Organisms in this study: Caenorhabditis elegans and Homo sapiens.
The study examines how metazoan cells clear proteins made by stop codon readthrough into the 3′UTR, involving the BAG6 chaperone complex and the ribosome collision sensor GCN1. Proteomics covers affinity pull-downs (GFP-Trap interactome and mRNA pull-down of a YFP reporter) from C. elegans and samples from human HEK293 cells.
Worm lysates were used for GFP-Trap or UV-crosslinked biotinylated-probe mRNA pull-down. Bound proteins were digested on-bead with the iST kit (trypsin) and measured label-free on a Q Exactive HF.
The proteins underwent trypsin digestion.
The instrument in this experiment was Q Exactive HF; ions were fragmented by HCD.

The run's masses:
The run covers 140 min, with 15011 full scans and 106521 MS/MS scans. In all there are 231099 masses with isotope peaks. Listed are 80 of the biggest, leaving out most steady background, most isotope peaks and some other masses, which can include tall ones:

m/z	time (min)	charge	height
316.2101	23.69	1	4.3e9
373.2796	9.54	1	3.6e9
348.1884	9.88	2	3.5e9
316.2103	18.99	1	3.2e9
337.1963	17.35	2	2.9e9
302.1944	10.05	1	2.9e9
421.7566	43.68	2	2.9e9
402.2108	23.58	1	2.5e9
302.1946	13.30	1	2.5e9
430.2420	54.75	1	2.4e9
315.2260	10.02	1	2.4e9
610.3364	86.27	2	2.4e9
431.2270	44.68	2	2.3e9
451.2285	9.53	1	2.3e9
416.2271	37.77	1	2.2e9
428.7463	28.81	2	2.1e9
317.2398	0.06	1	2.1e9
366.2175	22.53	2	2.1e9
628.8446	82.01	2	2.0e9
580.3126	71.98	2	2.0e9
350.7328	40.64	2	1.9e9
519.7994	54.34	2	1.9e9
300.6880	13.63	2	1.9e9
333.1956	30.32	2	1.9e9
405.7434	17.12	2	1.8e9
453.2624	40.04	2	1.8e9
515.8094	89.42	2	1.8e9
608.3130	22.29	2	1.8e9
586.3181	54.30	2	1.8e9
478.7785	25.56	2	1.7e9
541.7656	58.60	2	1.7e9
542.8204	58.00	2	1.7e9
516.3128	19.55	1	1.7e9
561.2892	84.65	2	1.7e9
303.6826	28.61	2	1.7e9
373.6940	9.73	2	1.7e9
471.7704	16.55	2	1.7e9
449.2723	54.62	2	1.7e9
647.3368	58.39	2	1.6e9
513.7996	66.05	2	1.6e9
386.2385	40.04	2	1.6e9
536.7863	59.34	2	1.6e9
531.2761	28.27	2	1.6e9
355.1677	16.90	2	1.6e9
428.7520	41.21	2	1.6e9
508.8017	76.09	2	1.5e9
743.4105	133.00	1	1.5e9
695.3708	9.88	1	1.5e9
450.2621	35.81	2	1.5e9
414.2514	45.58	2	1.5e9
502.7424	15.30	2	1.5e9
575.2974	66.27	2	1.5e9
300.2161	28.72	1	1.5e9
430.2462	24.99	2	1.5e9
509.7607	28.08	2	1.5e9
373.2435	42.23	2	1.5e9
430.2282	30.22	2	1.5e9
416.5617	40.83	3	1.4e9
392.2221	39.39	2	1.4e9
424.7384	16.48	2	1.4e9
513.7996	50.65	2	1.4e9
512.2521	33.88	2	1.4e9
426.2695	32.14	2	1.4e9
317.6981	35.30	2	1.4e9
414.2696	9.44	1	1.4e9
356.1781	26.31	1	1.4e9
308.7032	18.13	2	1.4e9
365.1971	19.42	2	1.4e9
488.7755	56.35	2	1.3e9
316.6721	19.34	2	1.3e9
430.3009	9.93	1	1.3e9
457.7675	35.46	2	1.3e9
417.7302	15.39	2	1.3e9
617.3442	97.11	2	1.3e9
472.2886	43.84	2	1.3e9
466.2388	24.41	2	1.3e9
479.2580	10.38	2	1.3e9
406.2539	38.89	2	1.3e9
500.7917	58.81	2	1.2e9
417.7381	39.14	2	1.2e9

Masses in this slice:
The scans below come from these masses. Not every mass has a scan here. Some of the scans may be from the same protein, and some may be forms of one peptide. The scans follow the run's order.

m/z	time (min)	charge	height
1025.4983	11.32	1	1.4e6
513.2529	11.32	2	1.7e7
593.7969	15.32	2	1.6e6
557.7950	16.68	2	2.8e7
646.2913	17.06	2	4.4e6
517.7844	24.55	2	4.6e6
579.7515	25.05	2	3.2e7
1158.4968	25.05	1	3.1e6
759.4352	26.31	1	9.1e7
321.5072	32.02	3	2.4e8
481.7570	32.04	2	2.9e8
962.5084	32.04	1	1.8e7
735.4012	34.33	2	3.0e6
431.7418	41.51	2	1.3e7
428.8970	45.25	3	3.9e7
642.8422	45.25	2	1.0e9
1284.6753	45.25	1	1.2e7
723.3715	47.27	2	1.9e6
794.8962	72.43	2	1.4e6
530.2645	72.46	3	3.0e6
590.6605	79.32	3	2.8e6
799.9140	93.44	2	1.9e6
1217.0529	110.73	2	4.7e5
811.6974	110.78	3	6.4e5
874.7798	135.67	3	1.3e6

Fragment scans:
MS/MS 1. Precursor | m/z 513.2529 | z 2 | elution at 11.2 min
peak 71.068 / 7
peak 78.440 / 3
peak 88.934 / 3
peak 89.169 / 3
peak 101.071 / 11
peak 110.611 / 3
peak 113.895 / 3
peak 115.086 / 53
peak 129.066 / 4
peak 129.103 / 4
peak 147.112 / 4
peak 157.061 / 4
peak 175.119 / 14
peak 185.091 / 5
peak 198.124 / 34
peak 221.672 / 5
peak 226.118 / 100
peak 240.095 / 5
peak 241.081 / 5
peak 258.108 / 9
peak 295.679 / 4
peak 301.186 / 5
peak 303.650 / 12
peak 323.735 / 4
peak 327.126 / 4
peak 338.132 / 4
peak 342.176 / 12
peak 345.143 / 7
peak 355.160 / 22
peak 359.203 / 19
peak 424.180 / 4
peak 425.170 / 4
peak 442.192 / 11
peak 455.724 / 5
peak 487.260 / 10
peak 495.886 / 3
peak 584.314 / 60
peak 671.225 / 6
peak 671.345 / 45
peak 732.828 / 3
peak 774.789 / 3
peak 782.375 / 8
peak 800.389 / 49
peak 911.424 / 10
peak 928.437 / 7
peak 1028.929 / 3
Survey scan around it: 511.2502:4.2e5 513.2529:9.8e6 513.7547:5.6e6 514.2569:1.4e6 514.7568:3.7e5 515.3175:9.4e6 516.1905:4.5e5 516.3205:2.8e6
Top hit: PQESPGAPSR, probability 99%
Protein: Protein FAM162A (FAM162A, Q96A26, Homo sapiens)
Ion assignments: 101.071 (immonium Q); 129.066 (int GA); 175.119 (y_1); 185.091 (int SP); 198.124 (a_2); 226.118 (b_2); 240.095 (int QE-18); 258.108 (int QE); 338.132 (b_3-17); 342.176 (y_3-17); 355.160 (b_3); 359.203 (y_3); 424.180 (b_4-18); 425.170 (b_4-17); 442.192 (b_4); 455.724 (y_9-18^2+); 487.260 (y_5); 584.314 (y_6); 671.345 (y_7); 782.375 (y_8-18); 800.389 (y_8); 911.424 (y_9-17)

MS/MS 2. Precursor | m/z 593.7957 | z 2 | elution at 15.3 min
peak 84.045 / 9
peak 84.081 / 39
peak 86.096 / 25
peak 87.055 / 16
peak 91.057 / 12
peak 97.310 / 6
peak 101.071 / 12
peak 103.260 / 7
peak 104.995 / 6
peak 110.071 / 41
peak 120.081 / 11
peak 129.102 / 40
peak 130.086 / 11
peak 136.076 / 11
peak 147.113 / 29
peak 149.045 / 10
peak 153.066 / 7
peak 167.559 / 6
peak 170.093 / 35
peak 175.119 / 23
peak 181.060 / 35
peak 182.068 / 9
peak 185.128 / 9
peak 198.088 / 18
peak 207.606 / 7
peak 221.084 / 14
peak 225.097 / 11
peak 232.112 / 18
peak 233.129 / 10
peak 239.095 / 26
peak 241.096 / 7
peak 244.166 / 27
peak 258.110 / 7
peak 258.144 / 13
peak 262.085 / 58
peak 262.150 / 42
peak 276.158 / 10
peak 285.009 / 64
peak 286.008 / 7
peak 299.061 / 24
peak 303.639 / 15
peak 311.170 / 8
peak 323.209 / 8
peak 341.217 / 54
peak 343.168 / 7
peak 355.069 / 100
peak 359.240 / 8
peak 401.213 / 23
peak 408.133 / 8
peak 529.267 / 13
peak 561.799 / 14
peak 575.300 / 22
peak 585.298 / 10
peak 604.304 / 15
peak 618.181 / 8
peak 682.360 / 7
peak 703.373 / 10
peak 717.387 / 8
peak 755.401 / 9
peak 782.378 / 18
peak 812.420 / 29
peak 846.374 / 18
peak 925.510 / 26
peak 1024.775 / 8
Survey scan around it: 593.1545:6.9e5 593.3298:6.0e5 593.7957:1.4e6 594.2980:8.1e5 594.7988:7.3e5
Top hit: NM(+15.99)LGEREPPK, probability 99%
Protein: Zinc finger CCHC-type and RNA-binding motif-containing protein 1 (ZCRB1, Q8TBF4, Homo sapiens)
Ion assignments: 84.045 (immonium E-18); 84.081 (immonium K-17); 86.096 (immonium L/I); 87.055 (a_1); 129.102 (y_1-18); 130.086 (y_1-17); 147.113 (y_1); 198.088 (b_2-64); 244.166 (y_2); 262.085 (b_2); 311.170 (b_3-64); 323.209 (y_3-18); 341.217 (y_3); 343.168 (int GER); 561.799 (precursor-64^2+); 755.401 (y_6); 782.378 (b_7-64); 812.420 (y_7); 846.374 (b_7); 925.510 (y_8)

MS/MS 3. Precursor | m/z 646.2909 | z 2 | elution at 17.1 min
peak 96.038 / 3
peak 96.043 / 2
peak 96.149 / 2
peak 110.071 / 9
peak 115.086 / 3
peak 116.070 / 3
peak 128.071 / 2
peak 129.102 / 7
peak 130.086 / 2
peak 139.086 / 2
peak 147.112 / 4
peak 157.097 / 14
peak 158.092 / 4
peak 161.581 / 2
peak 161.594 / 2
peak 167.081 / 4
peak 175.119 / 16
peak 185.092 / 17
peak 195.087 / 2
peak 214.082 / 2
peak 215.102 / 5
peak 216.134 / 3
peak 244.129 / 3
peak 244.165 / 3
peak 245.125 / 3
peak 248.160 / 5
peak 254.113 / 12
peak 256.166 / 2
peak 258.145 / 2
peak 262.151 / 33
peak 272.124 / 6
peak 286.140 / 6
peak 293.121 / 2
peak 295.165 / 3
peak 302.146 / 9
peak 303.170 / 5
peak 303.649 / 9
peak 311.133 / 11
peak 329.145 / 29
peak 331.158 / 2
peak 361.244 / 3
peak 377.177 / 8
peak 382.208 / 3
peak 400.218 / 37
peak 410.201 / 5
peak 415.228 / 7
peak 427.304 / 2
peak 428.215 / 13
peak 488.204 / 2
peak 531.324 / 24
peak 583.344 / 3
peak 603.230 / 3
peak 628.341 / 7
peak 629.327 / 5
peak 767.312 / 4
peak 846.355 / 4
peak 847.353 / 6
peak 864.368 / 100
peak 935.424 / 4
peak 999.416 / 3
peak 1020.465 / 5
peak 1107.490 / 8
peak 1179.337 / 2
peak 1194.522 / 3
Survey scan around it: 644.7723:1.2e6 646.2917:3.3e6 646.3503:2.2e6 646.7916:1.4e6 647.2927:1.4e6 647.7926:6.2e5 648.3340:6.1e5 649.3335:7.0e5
Top hit: PSSGVPSTSDDSR, probability 99%
Protein: Zinc finger CCHC-type and RNA-binding motif-containing protein 1 (ZCRB1, Q8TBF4, Homo sapiens)
Ion assignments: 157.097 (a_2); 158.092 (y_1-17); 167.081 (b_2-18); 175.119 (y_1); 185.092 (b_2); 244.129 (a_3); 245.125 (y_2-17); 254.113 (b_3-18); 262.151 (y_2); 272.124 (b_3); 286.140 (int PST); 311.133 (b_4-18); 329.145 (b_4); 331.158 (int SSGV); 377.177 (y_3); 400.218 (a_5); 410.201 (b_5-18); 428.215 (b_5); 603.230 (int PSTSDD); 767.312 (y_7); 846.355 (y_8-18); 864.368 (y_8); 1020.465 (y_10); 1107.490 (y_11); 1194.522 (y_12)

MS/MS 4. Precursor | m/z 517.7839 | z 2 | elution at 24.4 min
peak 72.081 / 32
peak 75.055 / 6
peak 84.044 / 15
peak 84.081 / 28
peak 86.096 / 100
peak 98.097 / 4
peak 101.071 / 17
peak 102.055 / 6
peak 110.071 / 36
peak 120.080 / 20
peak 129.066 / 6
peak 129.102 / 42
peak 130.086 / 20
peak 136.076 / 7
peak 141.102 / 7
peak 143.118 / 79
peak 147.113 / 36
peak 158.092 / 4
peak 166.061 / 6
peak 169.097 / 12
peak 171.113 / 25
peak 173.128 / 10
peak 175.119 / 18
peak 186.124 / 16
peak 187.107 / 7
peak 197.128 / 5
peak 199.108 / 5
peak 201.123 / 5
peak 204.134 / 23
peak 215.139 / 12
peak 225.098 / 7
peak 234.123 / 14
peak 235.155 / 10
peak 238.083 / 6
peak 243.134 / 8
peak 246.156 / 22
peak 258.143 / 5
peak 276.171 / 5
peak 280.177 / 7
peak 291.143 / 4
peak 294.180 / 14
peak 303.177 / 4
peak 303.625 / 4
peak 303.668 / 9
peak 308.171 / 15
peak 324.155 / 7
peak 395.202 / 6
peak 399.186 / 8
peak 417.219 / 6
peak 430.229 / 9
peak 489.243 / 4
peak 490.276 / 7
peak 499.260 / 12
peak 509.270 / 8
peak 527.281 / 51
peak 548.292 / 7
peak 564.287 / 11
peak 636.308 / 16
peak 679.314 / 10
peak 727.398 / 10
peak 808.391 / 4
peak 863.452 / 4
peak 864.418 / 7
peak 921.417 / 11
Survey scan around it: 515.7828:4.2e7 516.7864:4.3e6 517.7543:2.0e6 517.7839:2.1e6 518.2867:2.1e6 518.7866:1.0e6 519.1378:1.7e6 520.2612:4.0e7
Top hit: (+57.02)-IHSLPPEGK, probability 65%; else IH(+57.02)SLPPEGK, probability 25%
These differ only in where the modification sits.
Protein: Cytochrome c oxidase subunit 8A, mitochondrial (COX8A, P10176, Homo sapiens)
Ion assignments under the best match: 84.044 (immonium E-18); 84.081 (immonium K-17); 86.096 (immonium L/I); 102.055 (immonium E); 110.071 (immonium H); 129.102 (y_1-18); 130.086 (y_1-17); 143.118 (a_1); 147.113 (y_1); 171.113 (b_1); 173.128 (int SL-28); 186.124 (y_2-18); 187.107 (y_2-17); 201.123 (int SL); 204.134 (y_2); 225.098 (int HS); 280.177 (a_2); 303.177 (b_5^2+); 308.171 (b_2); 324.155 (int PPE); 395.202 (b_3); 430.229 (y_4); 490.276 (b_4-18); 509.270 (precursor-17^2+); 527.281 (y_5); 727.398 (y_7)

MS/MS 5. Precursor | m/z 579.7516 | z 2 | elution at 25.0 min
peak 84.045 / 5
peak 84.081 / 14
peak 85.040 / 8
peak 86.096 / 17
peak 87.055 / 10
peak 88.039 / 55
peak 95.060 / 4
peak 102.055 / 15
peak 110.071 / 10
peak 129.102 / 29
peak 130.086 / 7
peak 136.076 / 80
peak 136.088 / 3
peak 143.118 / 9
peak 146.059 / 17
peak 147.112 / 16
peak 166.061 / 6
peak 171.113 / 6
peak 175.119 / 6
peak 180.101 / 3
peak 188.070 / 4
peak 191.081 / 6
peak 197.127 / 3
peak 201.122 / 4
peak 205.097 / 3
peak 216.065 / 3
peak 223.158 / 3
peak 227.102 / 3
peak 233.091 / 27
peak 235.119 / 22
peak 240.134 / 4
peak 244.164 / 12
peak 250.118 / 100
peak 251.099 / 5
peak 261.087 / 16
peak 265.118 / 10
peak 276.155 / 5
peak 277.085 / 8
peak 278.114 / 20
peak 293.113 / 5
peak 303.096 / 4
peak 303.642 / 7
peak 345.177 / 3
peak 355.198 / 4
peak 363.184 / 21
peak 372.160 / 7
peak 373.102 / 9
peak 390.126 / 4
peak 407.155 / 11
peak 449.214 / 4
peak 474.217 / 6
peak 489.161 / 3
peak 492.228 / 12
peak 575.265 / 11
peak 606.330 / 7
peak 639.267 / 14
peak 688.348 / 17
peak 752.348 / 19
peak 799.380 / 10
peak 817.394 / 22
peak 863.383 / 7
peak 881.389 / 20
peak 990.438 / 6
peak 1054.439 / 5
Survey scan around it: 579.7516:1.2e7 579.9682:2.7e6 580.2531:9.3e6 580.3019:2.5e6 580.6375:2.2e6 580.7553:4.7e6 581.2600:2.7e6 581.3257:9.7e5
Top hit: NYELM(+15.99)ESEK, probability 99%
Protein: Erlin-2 (ERLIN2, O94905, Homo sapiens)
Ion assignments: 84.045 (immonium E-18); 84.081 (immonium K-17); 86.096 (immonium L/I); 87.055 (a_1); 102.055 (immonium E); 129.102 (y_1-18); 130.086 (y_1-17); 136.076 (immonium Y); 147.112 (y_1); 250.118 (a_2); 261.087 (b_2-17); 265.118 (int YE-28); 276.155 (y_2); 277.085 (int M(+15.99)E); 278.114 (b_2); 293.113 (int YE); 345.177 (y_3-18); 363.184 (y_3); 390.126 (b_3-17); 407.155 (b_3); 474.217 (y_4-18); 492.228 (y_4); 575.265 (y_5-64); 639.267 (y_5); 688.348 (y_6-64); 752.348 (y_6); 817.394 (y_7-64); 863.383 (y_7-18); 881.389 (y_7)

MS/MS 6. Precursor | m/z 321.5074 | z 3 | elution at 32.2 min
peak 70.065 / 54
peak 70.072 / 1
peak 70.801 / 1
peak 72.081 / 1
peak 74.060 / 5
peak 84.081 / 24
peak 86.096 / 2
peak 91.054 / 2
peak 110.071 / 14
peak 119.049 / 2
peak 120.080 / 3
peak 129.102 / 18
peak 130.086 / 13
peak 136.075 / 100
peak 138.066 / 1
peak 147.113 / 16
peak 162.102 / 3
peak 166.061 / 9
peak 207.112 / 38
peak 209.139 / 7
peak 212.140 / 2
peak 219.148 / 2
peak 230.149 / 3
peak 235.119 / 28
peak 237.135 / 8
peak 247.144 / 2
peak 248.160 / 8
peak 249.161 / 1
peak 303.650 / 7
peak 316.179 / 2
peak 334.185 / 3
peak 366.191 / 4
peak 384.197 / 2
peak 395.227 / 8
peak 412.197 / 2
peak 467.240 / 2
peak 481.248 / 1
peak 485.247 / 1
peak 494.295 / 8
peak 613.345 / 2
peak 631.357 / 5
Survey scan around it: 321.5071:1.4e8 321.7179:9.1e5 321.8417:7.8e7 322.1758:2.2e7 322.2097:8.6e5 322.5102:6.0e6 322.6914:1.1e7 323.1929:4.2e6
Top hit: AYPHVFTK, probability 99%
Protein: Cytochrome b-c1 complex subunit 8 (UQCRQ, O14949, Homo sapiens)
Ion assignments: 70.065 (immonium P); 72.081 (immonium V); 74.060 (y_1^2+); 84.081 (immonium K-17); 110.071 (immonium H); 120.080 (immonium F); 129.102 (y_1-18); 130.086 (y_1-17); 136.075 (immonium Y); 147.113 (y_1); 207.112 (a_2); 209.139 (int HV-28); 219.148 (int VF-28); 230.149 (y_2-18); 235.119 (int PH); 237.135 (int HV); 247.144 (int VF); 248.160 (y_2); 316.179 (y_5^2+); 334.185 (int PHV); 395.227 (y_3); 485.247 (int HVFT); 494.295 (y_4); 613.345 (y_5-18); 631.357 (y_5)

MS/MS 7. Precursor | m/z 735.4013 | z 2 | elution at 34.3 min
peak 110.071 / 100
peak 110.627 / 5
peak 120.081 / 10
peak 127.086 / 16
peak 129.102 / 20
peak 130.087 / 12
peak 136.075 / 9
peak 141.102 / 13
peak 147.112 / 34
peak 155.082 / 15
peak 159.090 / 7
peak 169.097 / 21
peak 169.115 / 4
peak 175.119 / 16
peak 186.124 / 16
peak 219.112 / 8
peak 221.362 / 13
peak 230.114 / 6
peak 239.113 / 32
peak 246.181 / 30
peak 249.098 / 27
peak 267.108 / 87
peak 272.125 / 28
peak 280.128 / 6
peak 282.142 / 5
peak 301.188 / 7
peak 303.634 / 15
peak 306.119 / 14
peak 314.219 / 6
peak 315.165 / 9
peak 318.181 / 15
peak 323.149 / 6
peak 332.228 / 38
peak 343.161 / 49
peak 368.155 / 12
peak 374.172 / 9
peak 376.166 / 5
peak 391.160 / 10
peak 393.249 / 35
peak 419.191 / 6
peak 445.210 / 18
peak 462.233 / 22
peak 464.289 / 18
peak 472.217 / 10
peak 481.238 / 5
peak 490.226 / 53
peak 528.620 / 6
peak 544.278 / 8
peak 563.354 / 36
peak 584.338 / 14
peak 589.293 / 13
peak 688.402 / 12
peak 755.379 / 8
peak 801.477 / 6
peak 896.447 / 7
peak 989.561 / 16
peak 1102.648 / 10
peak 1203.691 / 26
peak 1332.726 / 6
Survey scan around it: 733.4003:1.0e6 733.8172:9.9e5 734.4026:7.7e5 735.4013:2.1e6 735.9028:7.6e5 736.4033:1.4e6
Top hit: HETLTSLNLEK(+57.02)K, probability 75%
Protein: Protein FAM162A (FAM162A, Q96A26, Homo sapiens), if the peptide is right
Ion assignments: 110.071 (immonium H); 129.102 (y_1-18); 130.087 (y_1-17); 147.112 (y_1); 239.113 (a_2); 249.098 (b_2-18); 267.108 (b_2); 314.219 (y_2-18); 315.165 (int EK(+57.02)); 332.228 (y_2); 368.155 (b_3); 481.238 (b_4); 688.402 (y_5); 801.477 (y_6); 896.447 (b_8); 989.561 (y_8); 1102.648 (y_9); 1203.691 (y_10); 1332.726 (y_11)

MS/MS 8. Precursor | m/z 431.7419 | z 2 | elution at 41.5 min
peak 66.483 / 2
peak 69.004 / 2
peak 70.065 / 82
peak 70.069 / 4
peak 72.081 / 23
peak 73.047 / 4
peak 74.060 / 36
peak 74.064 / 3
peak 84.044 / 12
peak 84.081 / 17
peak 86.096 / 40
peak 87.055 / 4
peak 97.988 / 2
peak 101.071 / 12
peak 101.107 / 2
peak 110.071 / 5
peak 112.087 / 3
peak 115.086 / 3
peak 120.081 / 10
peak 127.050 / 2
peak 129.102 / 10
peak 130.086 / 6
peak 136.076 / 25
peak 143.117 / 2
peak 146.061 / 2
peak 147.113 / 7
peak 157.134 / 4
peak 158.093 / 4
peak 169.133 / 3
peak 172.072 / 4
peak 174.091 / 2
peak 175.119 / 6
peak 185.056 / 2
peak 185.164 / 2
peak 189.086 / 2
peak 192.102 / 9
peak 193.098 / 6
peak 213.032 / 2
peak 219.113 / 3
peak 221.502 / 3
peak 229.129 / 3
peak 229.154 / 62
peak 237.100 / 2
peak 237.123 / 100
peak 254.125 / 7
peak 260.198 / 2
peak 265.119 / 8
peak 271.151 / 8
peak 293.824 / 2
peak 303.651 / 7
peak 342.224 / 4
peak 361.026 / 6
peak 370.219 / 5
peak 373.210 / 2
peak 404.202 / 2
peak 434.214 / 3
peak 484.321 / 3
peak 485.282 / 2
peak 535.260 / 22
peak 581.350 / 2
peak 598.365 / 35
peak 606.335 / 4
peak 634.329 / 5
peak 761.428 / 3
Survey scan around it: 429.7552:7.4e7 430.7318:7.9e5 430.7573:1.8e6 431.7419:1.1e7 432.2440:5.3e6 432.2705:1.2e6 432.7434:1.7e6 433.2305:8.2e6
Top hit: TYNRVPL, probability 90%
Protein: Protein FAM162A (FAM162A, Q96A26, Homo sapiens)
Ion assignments: 70.065 (immonium P); 72.081 (immonium V); 74.060 (a_1); 86.096 (immonium L/I); 87.055 (immonium N); 112.087 (immonium R-17); 136.076 (immonium Y); 229.154 (y_2); 237.123 (a_2); 265.119 (b_2); 271.151 (int NR); 370.219 (int NRV); 434.214 (int YNR); 484.321 (y_4); 535.260 (b_4); 598.365 (y_5); 606.335 (a_5); 634.329 (b_5); 761.428 (y_6)

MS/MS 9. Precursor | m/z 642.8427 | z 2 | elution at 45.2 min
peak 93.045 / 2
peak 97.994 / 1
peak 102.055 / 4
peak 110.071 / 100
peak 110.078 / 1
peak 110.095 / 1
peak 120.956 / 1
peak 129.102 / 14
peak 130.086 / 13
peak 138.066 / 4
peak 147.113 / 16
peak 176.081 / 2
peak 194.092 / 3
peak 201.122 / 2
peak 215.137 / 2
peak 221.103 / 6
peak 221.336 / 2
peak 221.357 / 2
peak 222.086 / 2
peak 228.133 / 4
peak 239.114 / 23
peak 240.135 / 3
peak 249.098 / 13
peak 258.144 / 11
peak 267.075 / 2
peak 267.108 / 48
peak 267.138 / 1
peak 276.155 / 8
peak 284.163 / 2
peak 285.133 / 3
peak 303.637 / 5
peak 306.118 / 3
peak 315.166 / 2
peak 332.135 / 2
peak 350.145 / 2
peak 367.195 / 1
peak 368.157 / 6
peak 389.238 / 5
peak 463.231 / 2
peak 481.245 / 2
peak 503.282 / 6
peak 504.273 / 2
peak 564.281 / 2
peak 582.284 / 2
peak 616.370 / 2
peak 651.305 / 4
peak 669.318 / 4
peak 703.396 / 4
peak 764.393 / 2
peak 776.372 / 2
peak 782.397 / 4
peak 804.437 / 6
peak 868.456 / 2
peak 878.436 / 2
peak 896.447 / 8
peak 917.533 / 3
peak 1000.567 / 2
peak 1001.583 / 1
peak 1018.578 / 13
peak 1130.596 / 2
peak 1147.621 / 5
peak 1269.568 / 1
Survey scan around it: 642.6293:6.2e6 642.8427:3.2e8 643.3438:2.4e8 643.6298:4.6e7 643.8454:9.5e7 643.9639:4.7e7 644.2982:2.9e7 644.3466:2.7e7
Top hit: HETLTSLNLEK, probability 99%
Protein: Protein FAM162A (FAM162A, Q96A26, Homo sapiens)
Ion assignments: 102.055 (immonium E); 110.071 (immonium H); 129.102 (y_1-18); 130.086 (y_1-17); 147.113 (y_1); 201.122 (int SL); 215.137 (int TL); 228.133 (int LN); 239.114 (a_2); 249.098 (b_2-18); 258.144 (y_2-18); 267.108 (b_2); 276.155 (y_2); 315.166 (int SLN); 350.145 (b_3-18); 368.157 (b_3); 389.238 (y_3); 463.231 (b_4-18); 481.245 (b_4); 503.282 (y_4); 564.281 (b_5-18); 582.284 (b_5); 616.370 (y_5); 651.305 (b_6-18); 669.318 (b_6); 703.396 (y_6); 764.393 (b_7-18); 782.397 (b_7); 804.437 (y_7); 868.456 (a_8); 878.436 (b_8-18); 896.447 (b_8); 917.533 (y_8); 1000.567 (y_9-18); 1018.578 (y_9); 1130.596 (y_10-17); 1147.621 (y_10)

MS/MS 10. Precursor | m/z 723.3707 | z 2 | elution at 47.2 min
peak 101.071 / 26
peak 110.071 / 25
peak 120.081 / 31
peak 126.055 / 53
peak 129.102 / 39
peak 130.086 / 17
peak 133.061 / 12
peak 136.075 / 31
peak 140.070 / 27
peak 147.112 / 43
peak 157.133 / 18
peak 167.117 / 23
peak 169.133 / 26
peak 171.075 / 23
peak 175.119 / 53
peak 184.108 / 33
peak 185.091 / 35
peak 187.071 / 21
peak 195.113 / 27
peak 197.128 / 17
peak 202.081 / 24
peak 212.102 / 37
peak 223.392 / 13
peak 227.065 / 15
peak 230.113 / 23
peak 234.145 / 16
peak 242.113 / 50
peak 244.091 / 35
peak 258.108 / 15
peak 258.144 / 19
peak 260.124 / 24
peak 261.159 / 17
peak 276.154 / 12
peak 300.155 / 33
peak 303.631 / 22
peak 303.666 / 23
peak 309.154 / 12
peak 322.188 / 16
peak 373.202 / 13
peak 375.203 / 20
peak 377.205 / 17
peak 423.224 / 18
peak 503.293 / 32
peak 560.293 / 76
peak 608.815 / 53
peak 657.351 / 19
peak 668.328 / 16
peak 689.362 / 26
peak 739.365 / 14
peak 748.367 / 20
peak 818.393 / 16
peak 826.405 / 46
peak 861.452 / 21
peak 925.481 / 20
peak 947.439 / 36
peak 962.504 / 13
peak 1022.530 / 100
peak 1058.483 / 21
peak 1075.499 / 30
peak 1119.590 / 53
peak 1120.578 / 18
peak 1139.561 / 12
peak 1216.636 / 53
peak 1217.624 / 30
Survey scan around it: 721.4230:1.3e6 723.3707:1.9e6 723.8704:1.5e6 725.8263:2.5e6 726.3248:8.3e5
Top hit: QTPPPVSATSGTFR, probability 99%
Protein: Homeobox-containing protein 1 (HMBOX1, Q6NT76, Homo sapiens)
Ion assignments: 101.071 (a_1); 120.081 (immonium F); 175.119 (y_1); 212.102 (b_2-18); 230.113 (b_2); 242.113 (int SAT-18); 258.144 (int VSA); 260.124 (int SAT); 309.154 (b_3-18); 322.188 (y_2); 560.293 (y_11^2+); 608.815 (y_12^2+); 668.328 (y_6); 689.362 (b_7-18); 739.365 (y_7); 826.405 (y_8); 861.452 (b_9-18); 925.481 (y_9); 1022.530 (y_10); 1119.590 (y_11); 1216.636 (y_12)

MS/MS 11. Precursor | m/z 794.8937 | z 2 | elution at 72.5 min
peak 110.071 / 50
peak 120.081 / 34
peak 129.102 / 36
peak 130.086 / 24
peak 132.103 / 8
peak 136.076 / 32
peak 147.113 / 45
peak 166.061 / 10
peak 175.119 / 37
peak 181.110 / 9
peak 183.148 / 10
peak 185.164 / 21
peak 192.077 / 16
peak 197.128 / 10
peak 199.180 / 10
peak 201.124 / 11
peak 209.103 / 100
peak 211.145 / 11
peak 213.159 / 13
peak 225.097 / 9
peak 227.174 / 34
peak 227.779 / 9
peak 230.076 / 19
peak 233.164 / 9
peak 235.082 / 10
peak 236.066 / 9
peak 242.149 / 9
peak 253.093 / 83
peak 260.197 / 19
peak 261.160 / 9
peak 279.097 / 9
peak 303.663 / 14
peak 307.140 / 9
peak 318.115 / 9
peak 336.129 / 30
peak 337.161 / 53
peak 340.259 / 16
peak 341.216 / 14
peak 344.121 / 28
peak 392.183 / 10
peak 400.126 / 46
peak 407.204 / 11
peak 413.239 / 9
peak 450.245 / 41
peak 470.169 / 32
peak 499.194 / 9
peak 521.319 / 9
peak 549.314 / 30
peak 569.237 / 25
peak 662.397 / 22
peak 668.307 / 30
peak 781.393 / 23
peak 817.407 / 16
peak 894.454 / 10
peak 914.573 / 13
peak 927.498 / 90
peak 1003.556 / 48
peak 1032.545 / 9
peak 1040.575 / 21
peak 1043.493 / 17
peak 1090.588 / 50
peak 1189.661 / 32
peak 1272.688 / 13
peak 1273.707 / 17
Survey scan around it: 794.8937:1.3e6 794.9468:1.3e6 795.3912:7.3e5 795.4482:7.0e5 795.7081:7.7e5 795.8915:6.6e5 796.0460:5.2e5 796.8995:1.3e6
Top hit: DHM(+15.99)VSPTAVAFLER, probability 90%
Protein: Syntaxin-10 (STX10, O60499, Homo sapiens)
Ion assignments: 110.071 (immonium H); 120.081 (immonium F); 175.119 (y_1); 225.097 (a_2); 235.082 (b_2-18); 242.149 (int AVA); 253.093 (b_2); 336.129 (b_3-64); 400.126 (b_3); 499.194 (b_4); 1003.556 (y_9); 1090.588 (y_10); 1189.661 (y_11); 1272.688 (y_12-64)
Further peaks fit a co-eluting peptide: AHQLVLPPC(+57.02)DVVIK, 2+, precursor 794.95. Ions: 147.113 (y_1); 209.103 (b_2); 260.197 (y_2); 337.161 (b_3); 450.245 (b_4); 549.314 (b_5); 662.397 (b_6); 927.498 (y_8); 1040.575 (y_9)

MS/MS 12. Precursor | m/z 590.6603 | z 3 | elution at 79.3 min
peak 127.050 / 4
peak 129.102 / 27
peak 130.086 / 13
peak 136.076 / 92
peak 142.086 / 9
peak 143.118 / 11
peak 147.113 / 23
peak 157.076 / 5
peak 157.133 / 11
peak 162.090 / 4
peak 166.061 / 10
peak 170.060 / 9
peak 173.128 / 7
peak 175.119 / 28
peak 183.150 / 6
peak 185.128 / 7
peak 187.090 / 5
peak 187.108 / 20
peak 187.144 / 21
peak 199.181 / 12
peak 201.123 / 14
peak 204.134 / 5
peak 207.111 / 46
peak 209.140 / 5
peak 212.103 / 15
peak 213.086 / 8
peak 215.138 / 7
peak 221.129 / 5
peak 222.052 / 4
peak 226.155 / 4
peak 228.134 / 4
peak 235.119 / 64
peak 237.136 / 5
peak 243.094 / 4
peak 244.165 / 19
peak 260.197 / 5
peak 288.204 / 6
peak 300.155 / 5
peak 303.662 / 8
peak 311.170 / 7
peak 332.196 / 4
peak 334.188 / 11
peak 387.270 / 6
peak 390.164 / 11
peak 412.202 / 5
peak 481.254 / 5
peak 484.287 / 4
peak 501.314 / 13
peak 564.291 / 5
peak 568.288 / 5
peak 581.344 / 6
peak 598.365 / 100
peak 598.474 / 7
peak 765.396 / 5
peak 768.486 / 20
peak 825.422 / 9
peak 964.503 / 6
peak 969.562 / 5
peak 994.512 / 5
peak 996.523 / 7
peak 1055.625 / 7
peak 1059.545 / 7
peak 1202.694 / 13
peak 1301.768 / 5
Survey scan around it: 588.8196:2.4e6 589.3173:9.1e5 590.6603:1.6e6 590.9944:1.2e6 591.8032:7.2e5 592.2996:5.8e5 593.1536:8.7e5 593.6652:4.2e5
Relative to scan 6, this peptide measures about 807.46 Da heavier. Moved by the same mass: scan 6's y_2 to 1055.625 (y_9 here), y_3 to 1202.694 (y_10 here), y_4 to 1301.768 (y_11 here).
Top hit: AYPHVFTK(+58.01)GIPNVLR, probability 75%
Protein: Cytochrome b-c1 complex subunit 8 (UQCRQ, O14949, Homo sapiens), if the peptide is right
Ion assignments: 136.076 (immonium Y); 175.119 (y_1); 207.111 (a_2); 209.140 (int HV-28); 212.103 (int PN); 235.119 (int PH); 237.136 (int HV); 288.204 (y_2); 311.170 (int PNV); 334.188 (int PHV); 387.270 (y_3); 481.254 (int PHVF); 484.287 (y_4-17); 501.314 (y_4); 568.288 (b_5); 581.344 (y_5-17); 598.365 (y_5); 768.486 (y_7); 1055.625 (y_9); 1059.545 (b_9); 1202.694 (y_10); 1301.768 (y_11)

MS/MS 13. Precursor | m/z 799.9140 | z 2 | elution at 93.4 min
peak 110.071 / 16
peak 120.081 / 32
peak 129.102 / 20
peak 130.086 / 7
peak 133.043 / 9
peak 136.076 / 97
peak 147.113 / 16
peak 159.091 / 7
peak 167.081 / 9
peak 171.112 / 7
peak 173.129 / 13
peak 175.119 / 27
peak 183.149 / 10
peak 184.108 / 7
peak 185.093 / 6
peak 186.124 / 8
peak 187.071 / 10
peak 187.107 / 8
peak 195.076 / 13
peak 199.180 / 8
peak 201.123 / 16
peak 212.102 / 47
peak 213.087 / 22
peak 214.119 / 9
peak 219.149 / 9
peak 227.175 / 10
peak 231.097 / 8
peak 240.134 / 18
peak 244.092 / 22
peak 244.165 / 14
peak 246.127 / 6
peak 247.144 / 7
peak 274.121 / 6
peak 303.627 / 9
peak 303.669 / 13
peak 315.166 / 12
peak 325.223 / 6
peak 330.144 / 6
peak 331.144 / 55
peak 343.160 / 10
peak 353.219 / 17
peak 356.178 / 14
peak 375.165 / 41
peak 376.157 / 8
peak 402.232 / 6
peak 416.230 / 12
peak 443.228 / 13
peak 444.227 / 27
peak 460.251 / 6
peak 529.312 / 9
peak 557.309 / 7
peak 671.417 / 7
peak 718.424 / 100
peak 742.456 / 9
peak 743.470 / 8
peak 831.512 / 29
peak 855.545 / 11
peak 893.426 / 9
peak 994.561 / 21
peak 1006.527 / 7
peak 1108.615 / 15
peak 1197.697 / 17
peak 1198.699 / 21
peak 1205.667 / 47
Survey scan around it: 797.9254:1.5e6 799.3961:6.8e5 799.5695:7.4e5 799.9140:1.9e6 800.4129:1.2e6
Top hit: ETYPNYLPLYVAR, probability 99%
Protein: Tripeptidyl-peptidase 2 (TPP2, P29144, Homo sapiens)
Ion assignments: 136.076 (immonium Y); 175.119 (y_1); 213.087 (b_2-18); 231.097 (b_2); 375.165 (int YPN); 718.424 (y_6); 831.512 (y_7); 1108.615 (y_9); 1205.667 (y_10)

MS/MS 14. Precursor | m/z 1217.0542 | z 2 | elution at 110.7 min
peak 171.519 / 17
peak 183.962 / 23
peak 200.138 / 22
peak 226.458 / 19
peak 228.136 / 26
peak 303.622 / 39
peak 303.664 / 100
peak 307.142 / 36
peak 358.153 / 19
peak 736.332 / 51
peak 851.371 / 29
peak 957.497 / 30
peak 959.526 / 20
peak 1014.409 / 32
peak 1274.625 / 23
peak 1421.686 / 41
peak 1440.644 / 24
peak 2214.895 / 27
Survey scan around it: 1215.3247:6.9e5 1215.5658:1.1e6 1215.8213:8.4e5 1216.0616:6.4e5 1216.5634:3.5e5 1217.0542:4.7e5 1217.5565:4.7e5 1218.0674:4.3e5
Top hit: NLQTC(+57.02)M(+15.99)EVLEALYDGSLGDC(+57.02)K isolated at M+1, probability 90%
Protein: N-alpha-acetyltransferase 15, NatA auxiliary subunit (NAA15, Q9BXJ9, Homo sapiens)
Ion assignments: 200.138 (a_2); 228.136 (b_2); 307.142 (y_2); 736.332 (y_7); 851.371 (y_8); 1014.409 (y_9); 1440.644 (y_13)

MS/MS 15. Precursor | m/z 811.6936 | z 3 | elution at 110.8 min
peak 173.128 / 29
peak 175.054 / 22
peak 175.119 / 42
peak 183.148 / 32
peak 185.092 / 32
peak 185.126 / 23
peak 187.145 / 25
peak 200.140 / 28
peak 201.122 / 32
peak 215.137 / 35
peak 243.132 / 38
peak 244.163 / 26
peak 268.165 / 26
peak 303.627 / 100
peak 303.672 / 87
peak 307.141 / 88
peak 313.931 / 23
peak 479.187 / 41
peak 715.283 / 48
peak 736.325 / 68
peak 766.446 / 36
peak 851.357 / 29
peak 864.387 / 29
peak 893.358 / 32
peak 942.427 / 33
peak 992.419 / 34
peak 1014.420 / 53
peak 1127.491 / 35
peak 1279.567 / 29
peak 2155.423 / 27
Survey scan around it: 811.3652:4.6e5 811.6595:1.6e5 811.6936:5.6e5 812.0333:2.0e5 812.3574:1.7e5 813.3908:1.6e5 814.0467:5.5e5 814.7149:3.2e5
Top hit: NLQTC(+57.02)M(+15.99)EVLEALYDGSLGDC(+57.02)K isolated at M+1, probability 90%
Protein: N-alpha-acetyltransferase 15, NatA auxiliary subunit (NAA15, Q9BXJ9, Homo sapiens)
Ion assignments: 200.140 (a_2); 307.141 (y_2); 479.187 (y_4); 736.325 (y_7); 851.357 (y_8); 893.358 (b_7); 992.419 (b_8); 1014.420 (y_9); 1127.491 (y_10)

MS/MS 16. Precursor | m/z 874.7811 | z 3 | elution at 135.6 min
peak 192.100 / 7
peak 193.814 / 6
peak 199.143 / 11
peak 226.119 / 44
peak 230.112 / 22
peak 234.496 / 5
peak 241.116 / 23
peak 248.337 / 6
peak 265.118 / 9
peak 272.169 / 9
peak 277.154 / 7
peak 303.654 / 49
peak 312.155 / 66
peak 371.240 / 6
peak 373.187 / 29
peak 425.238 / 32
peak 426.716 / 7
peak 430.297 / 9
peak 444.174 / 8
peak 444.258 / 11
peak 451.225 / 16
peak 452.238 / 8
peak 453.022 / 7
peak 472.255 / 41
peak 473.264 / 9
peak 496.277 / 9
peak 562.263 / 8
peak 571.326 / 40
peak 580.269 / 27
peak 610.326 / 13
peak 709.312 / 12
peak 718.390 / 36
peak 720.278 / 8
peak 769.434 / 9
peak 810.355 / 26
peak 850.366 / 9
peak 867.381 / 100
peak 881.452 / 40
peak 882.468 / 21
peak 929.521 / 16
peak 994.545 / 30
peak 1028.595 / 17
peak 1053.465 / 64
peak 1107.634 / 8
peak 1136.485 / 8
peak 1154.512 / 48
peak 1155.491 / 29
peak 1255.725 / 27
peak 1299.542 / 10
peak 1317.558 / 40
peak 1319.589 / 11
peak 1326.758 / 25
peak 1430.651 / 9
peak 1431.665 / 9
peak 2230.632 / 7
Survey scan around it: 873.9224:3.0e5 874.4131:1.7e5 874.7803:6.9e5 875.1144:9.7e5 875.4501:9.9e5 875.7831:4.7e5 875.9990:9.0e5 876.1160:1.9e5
Top hit: VVPQFVVFYLIYTWGTEEFER, probability 99%
Protein: Cytochrome b-c1 complex subunit 8 (UQCRQ, O14949, Homo sapiens)
Ion assignments: 199.143 (b_2); 226.119 (y_3^2+); 265.118 (int YT); 277.154 (int YL); 373.187 (int PQF); 451.225 (y_3); 472.255 (int VPQF); 562.263 (y_4-18); 571.326 (b_5); 580.269 (y_4); 709.312 (y_5); 718.390 (int PQFVVF); 810.355 (y_6); 850.366 (y_7-17); 867.381 (y_7); 1053.465 (y_8); 1136.485 (y_9-18); 1154.512 (y_9); 1299.542 (y_10-18); 1317.558 (y_10); 1430.651 (y_11); 1431.665 (y_11 isotope)

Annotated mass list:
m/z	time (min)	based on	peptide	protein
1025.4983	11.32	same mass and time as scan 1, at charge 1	PQESPGAPSR	FAM162A
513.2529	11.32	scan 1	PQESPGAPSR	FAM162A
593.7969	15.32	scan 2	NM(+15.99)LGEREPPK	ZCRB1
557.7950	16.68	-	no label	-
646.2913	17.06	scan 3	PSSGVPSTSDDSR	ZCRB1
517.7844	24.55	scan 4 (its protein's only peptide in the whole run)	(+57.02)-IHSLPPEGK (site uncertain)	COX8A (rests on one peptide)
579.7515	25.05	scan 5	NYELM(+15.99)ESEK	ERLIN2
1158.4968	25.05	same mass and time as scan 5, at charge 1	NYELM(+15.99)ESEK	ERLIN2
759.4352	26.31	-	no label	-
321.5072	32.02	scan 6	AYPHVFTK	UQCRQ
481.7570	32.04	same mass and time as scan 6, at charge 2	AYPHVFTK	UQCRQ
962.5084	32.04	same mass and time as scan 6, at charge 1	AYPHVFTK	UQCRQ
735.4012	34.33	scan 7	HETLTSLNLEK(+57.02)K (uncertain)	FAM162A, if the peptide is right
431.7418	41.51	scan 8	TYNRVPL	FAM162A
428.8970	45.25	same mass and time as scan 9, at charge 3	HETLTSLNLEK	FAM162A
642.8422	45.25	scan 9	HETLTSLNLEK	FAM162A
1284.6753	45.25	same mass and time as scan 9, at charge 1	HETLTSLNLEK	FAM162A
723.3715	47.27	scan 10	QTPPPVSATSGTFR	HMBOX1
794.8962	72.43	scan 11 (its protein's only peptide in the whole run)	DHM(+15.99)VSPTAVAFLER	STX10 (rests on one peptide)
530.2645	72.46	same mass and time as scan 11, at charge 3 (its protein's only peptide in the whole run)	DHM(+15.99)VSPTAVAFLER	STX10 (rests on one peptide)
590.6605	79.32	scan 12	AYPHVFTK(+58.01)GIPNVLR (uncertain)	UQCRQ, if the peptide is right
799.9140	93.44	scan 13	ETYPNYLPLYVAR	TPP2
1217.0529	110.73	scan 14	NLQTC(+57.02)M(+15.99)EVLEALYDGSLGDC(+57.02)K isolated at M+1	NAA15
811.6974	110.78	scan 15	NLQTC(+57.02)M(+15.99)EVLEALYDGSLGDC(+57.02)K isolated at M+1	NAA15
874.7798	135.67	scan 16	VVPQFVVFYLIYTWGTEEFER	UQCRQ

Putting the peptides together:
- Scans 1, 8 and 9: 3 peptides of Protein FAM162A (FAM162A, Q96A26, Homo sapiens). These scans cover residues 44-60 and 129-139 of its 154 residues. Scan 7 may belong here too.
- Scans 2 and 3: 2 peptides of Zinc finger CCHC-type and RNA-binding motif-containing protein 1 (ZCRB1, Q8TBF4, Homo sapiens). These scans cover residues 123-132 and 187-199 of its 217 residues.
- Scans 6 and 16: 2 peptides of Cytochrome b-c1 complex subunit 8 (UQCRQ, O14949, Homo sapiens). These scans cover residues 26-33 and 49-69 of its 82 residues. Scan 12 may belong here too.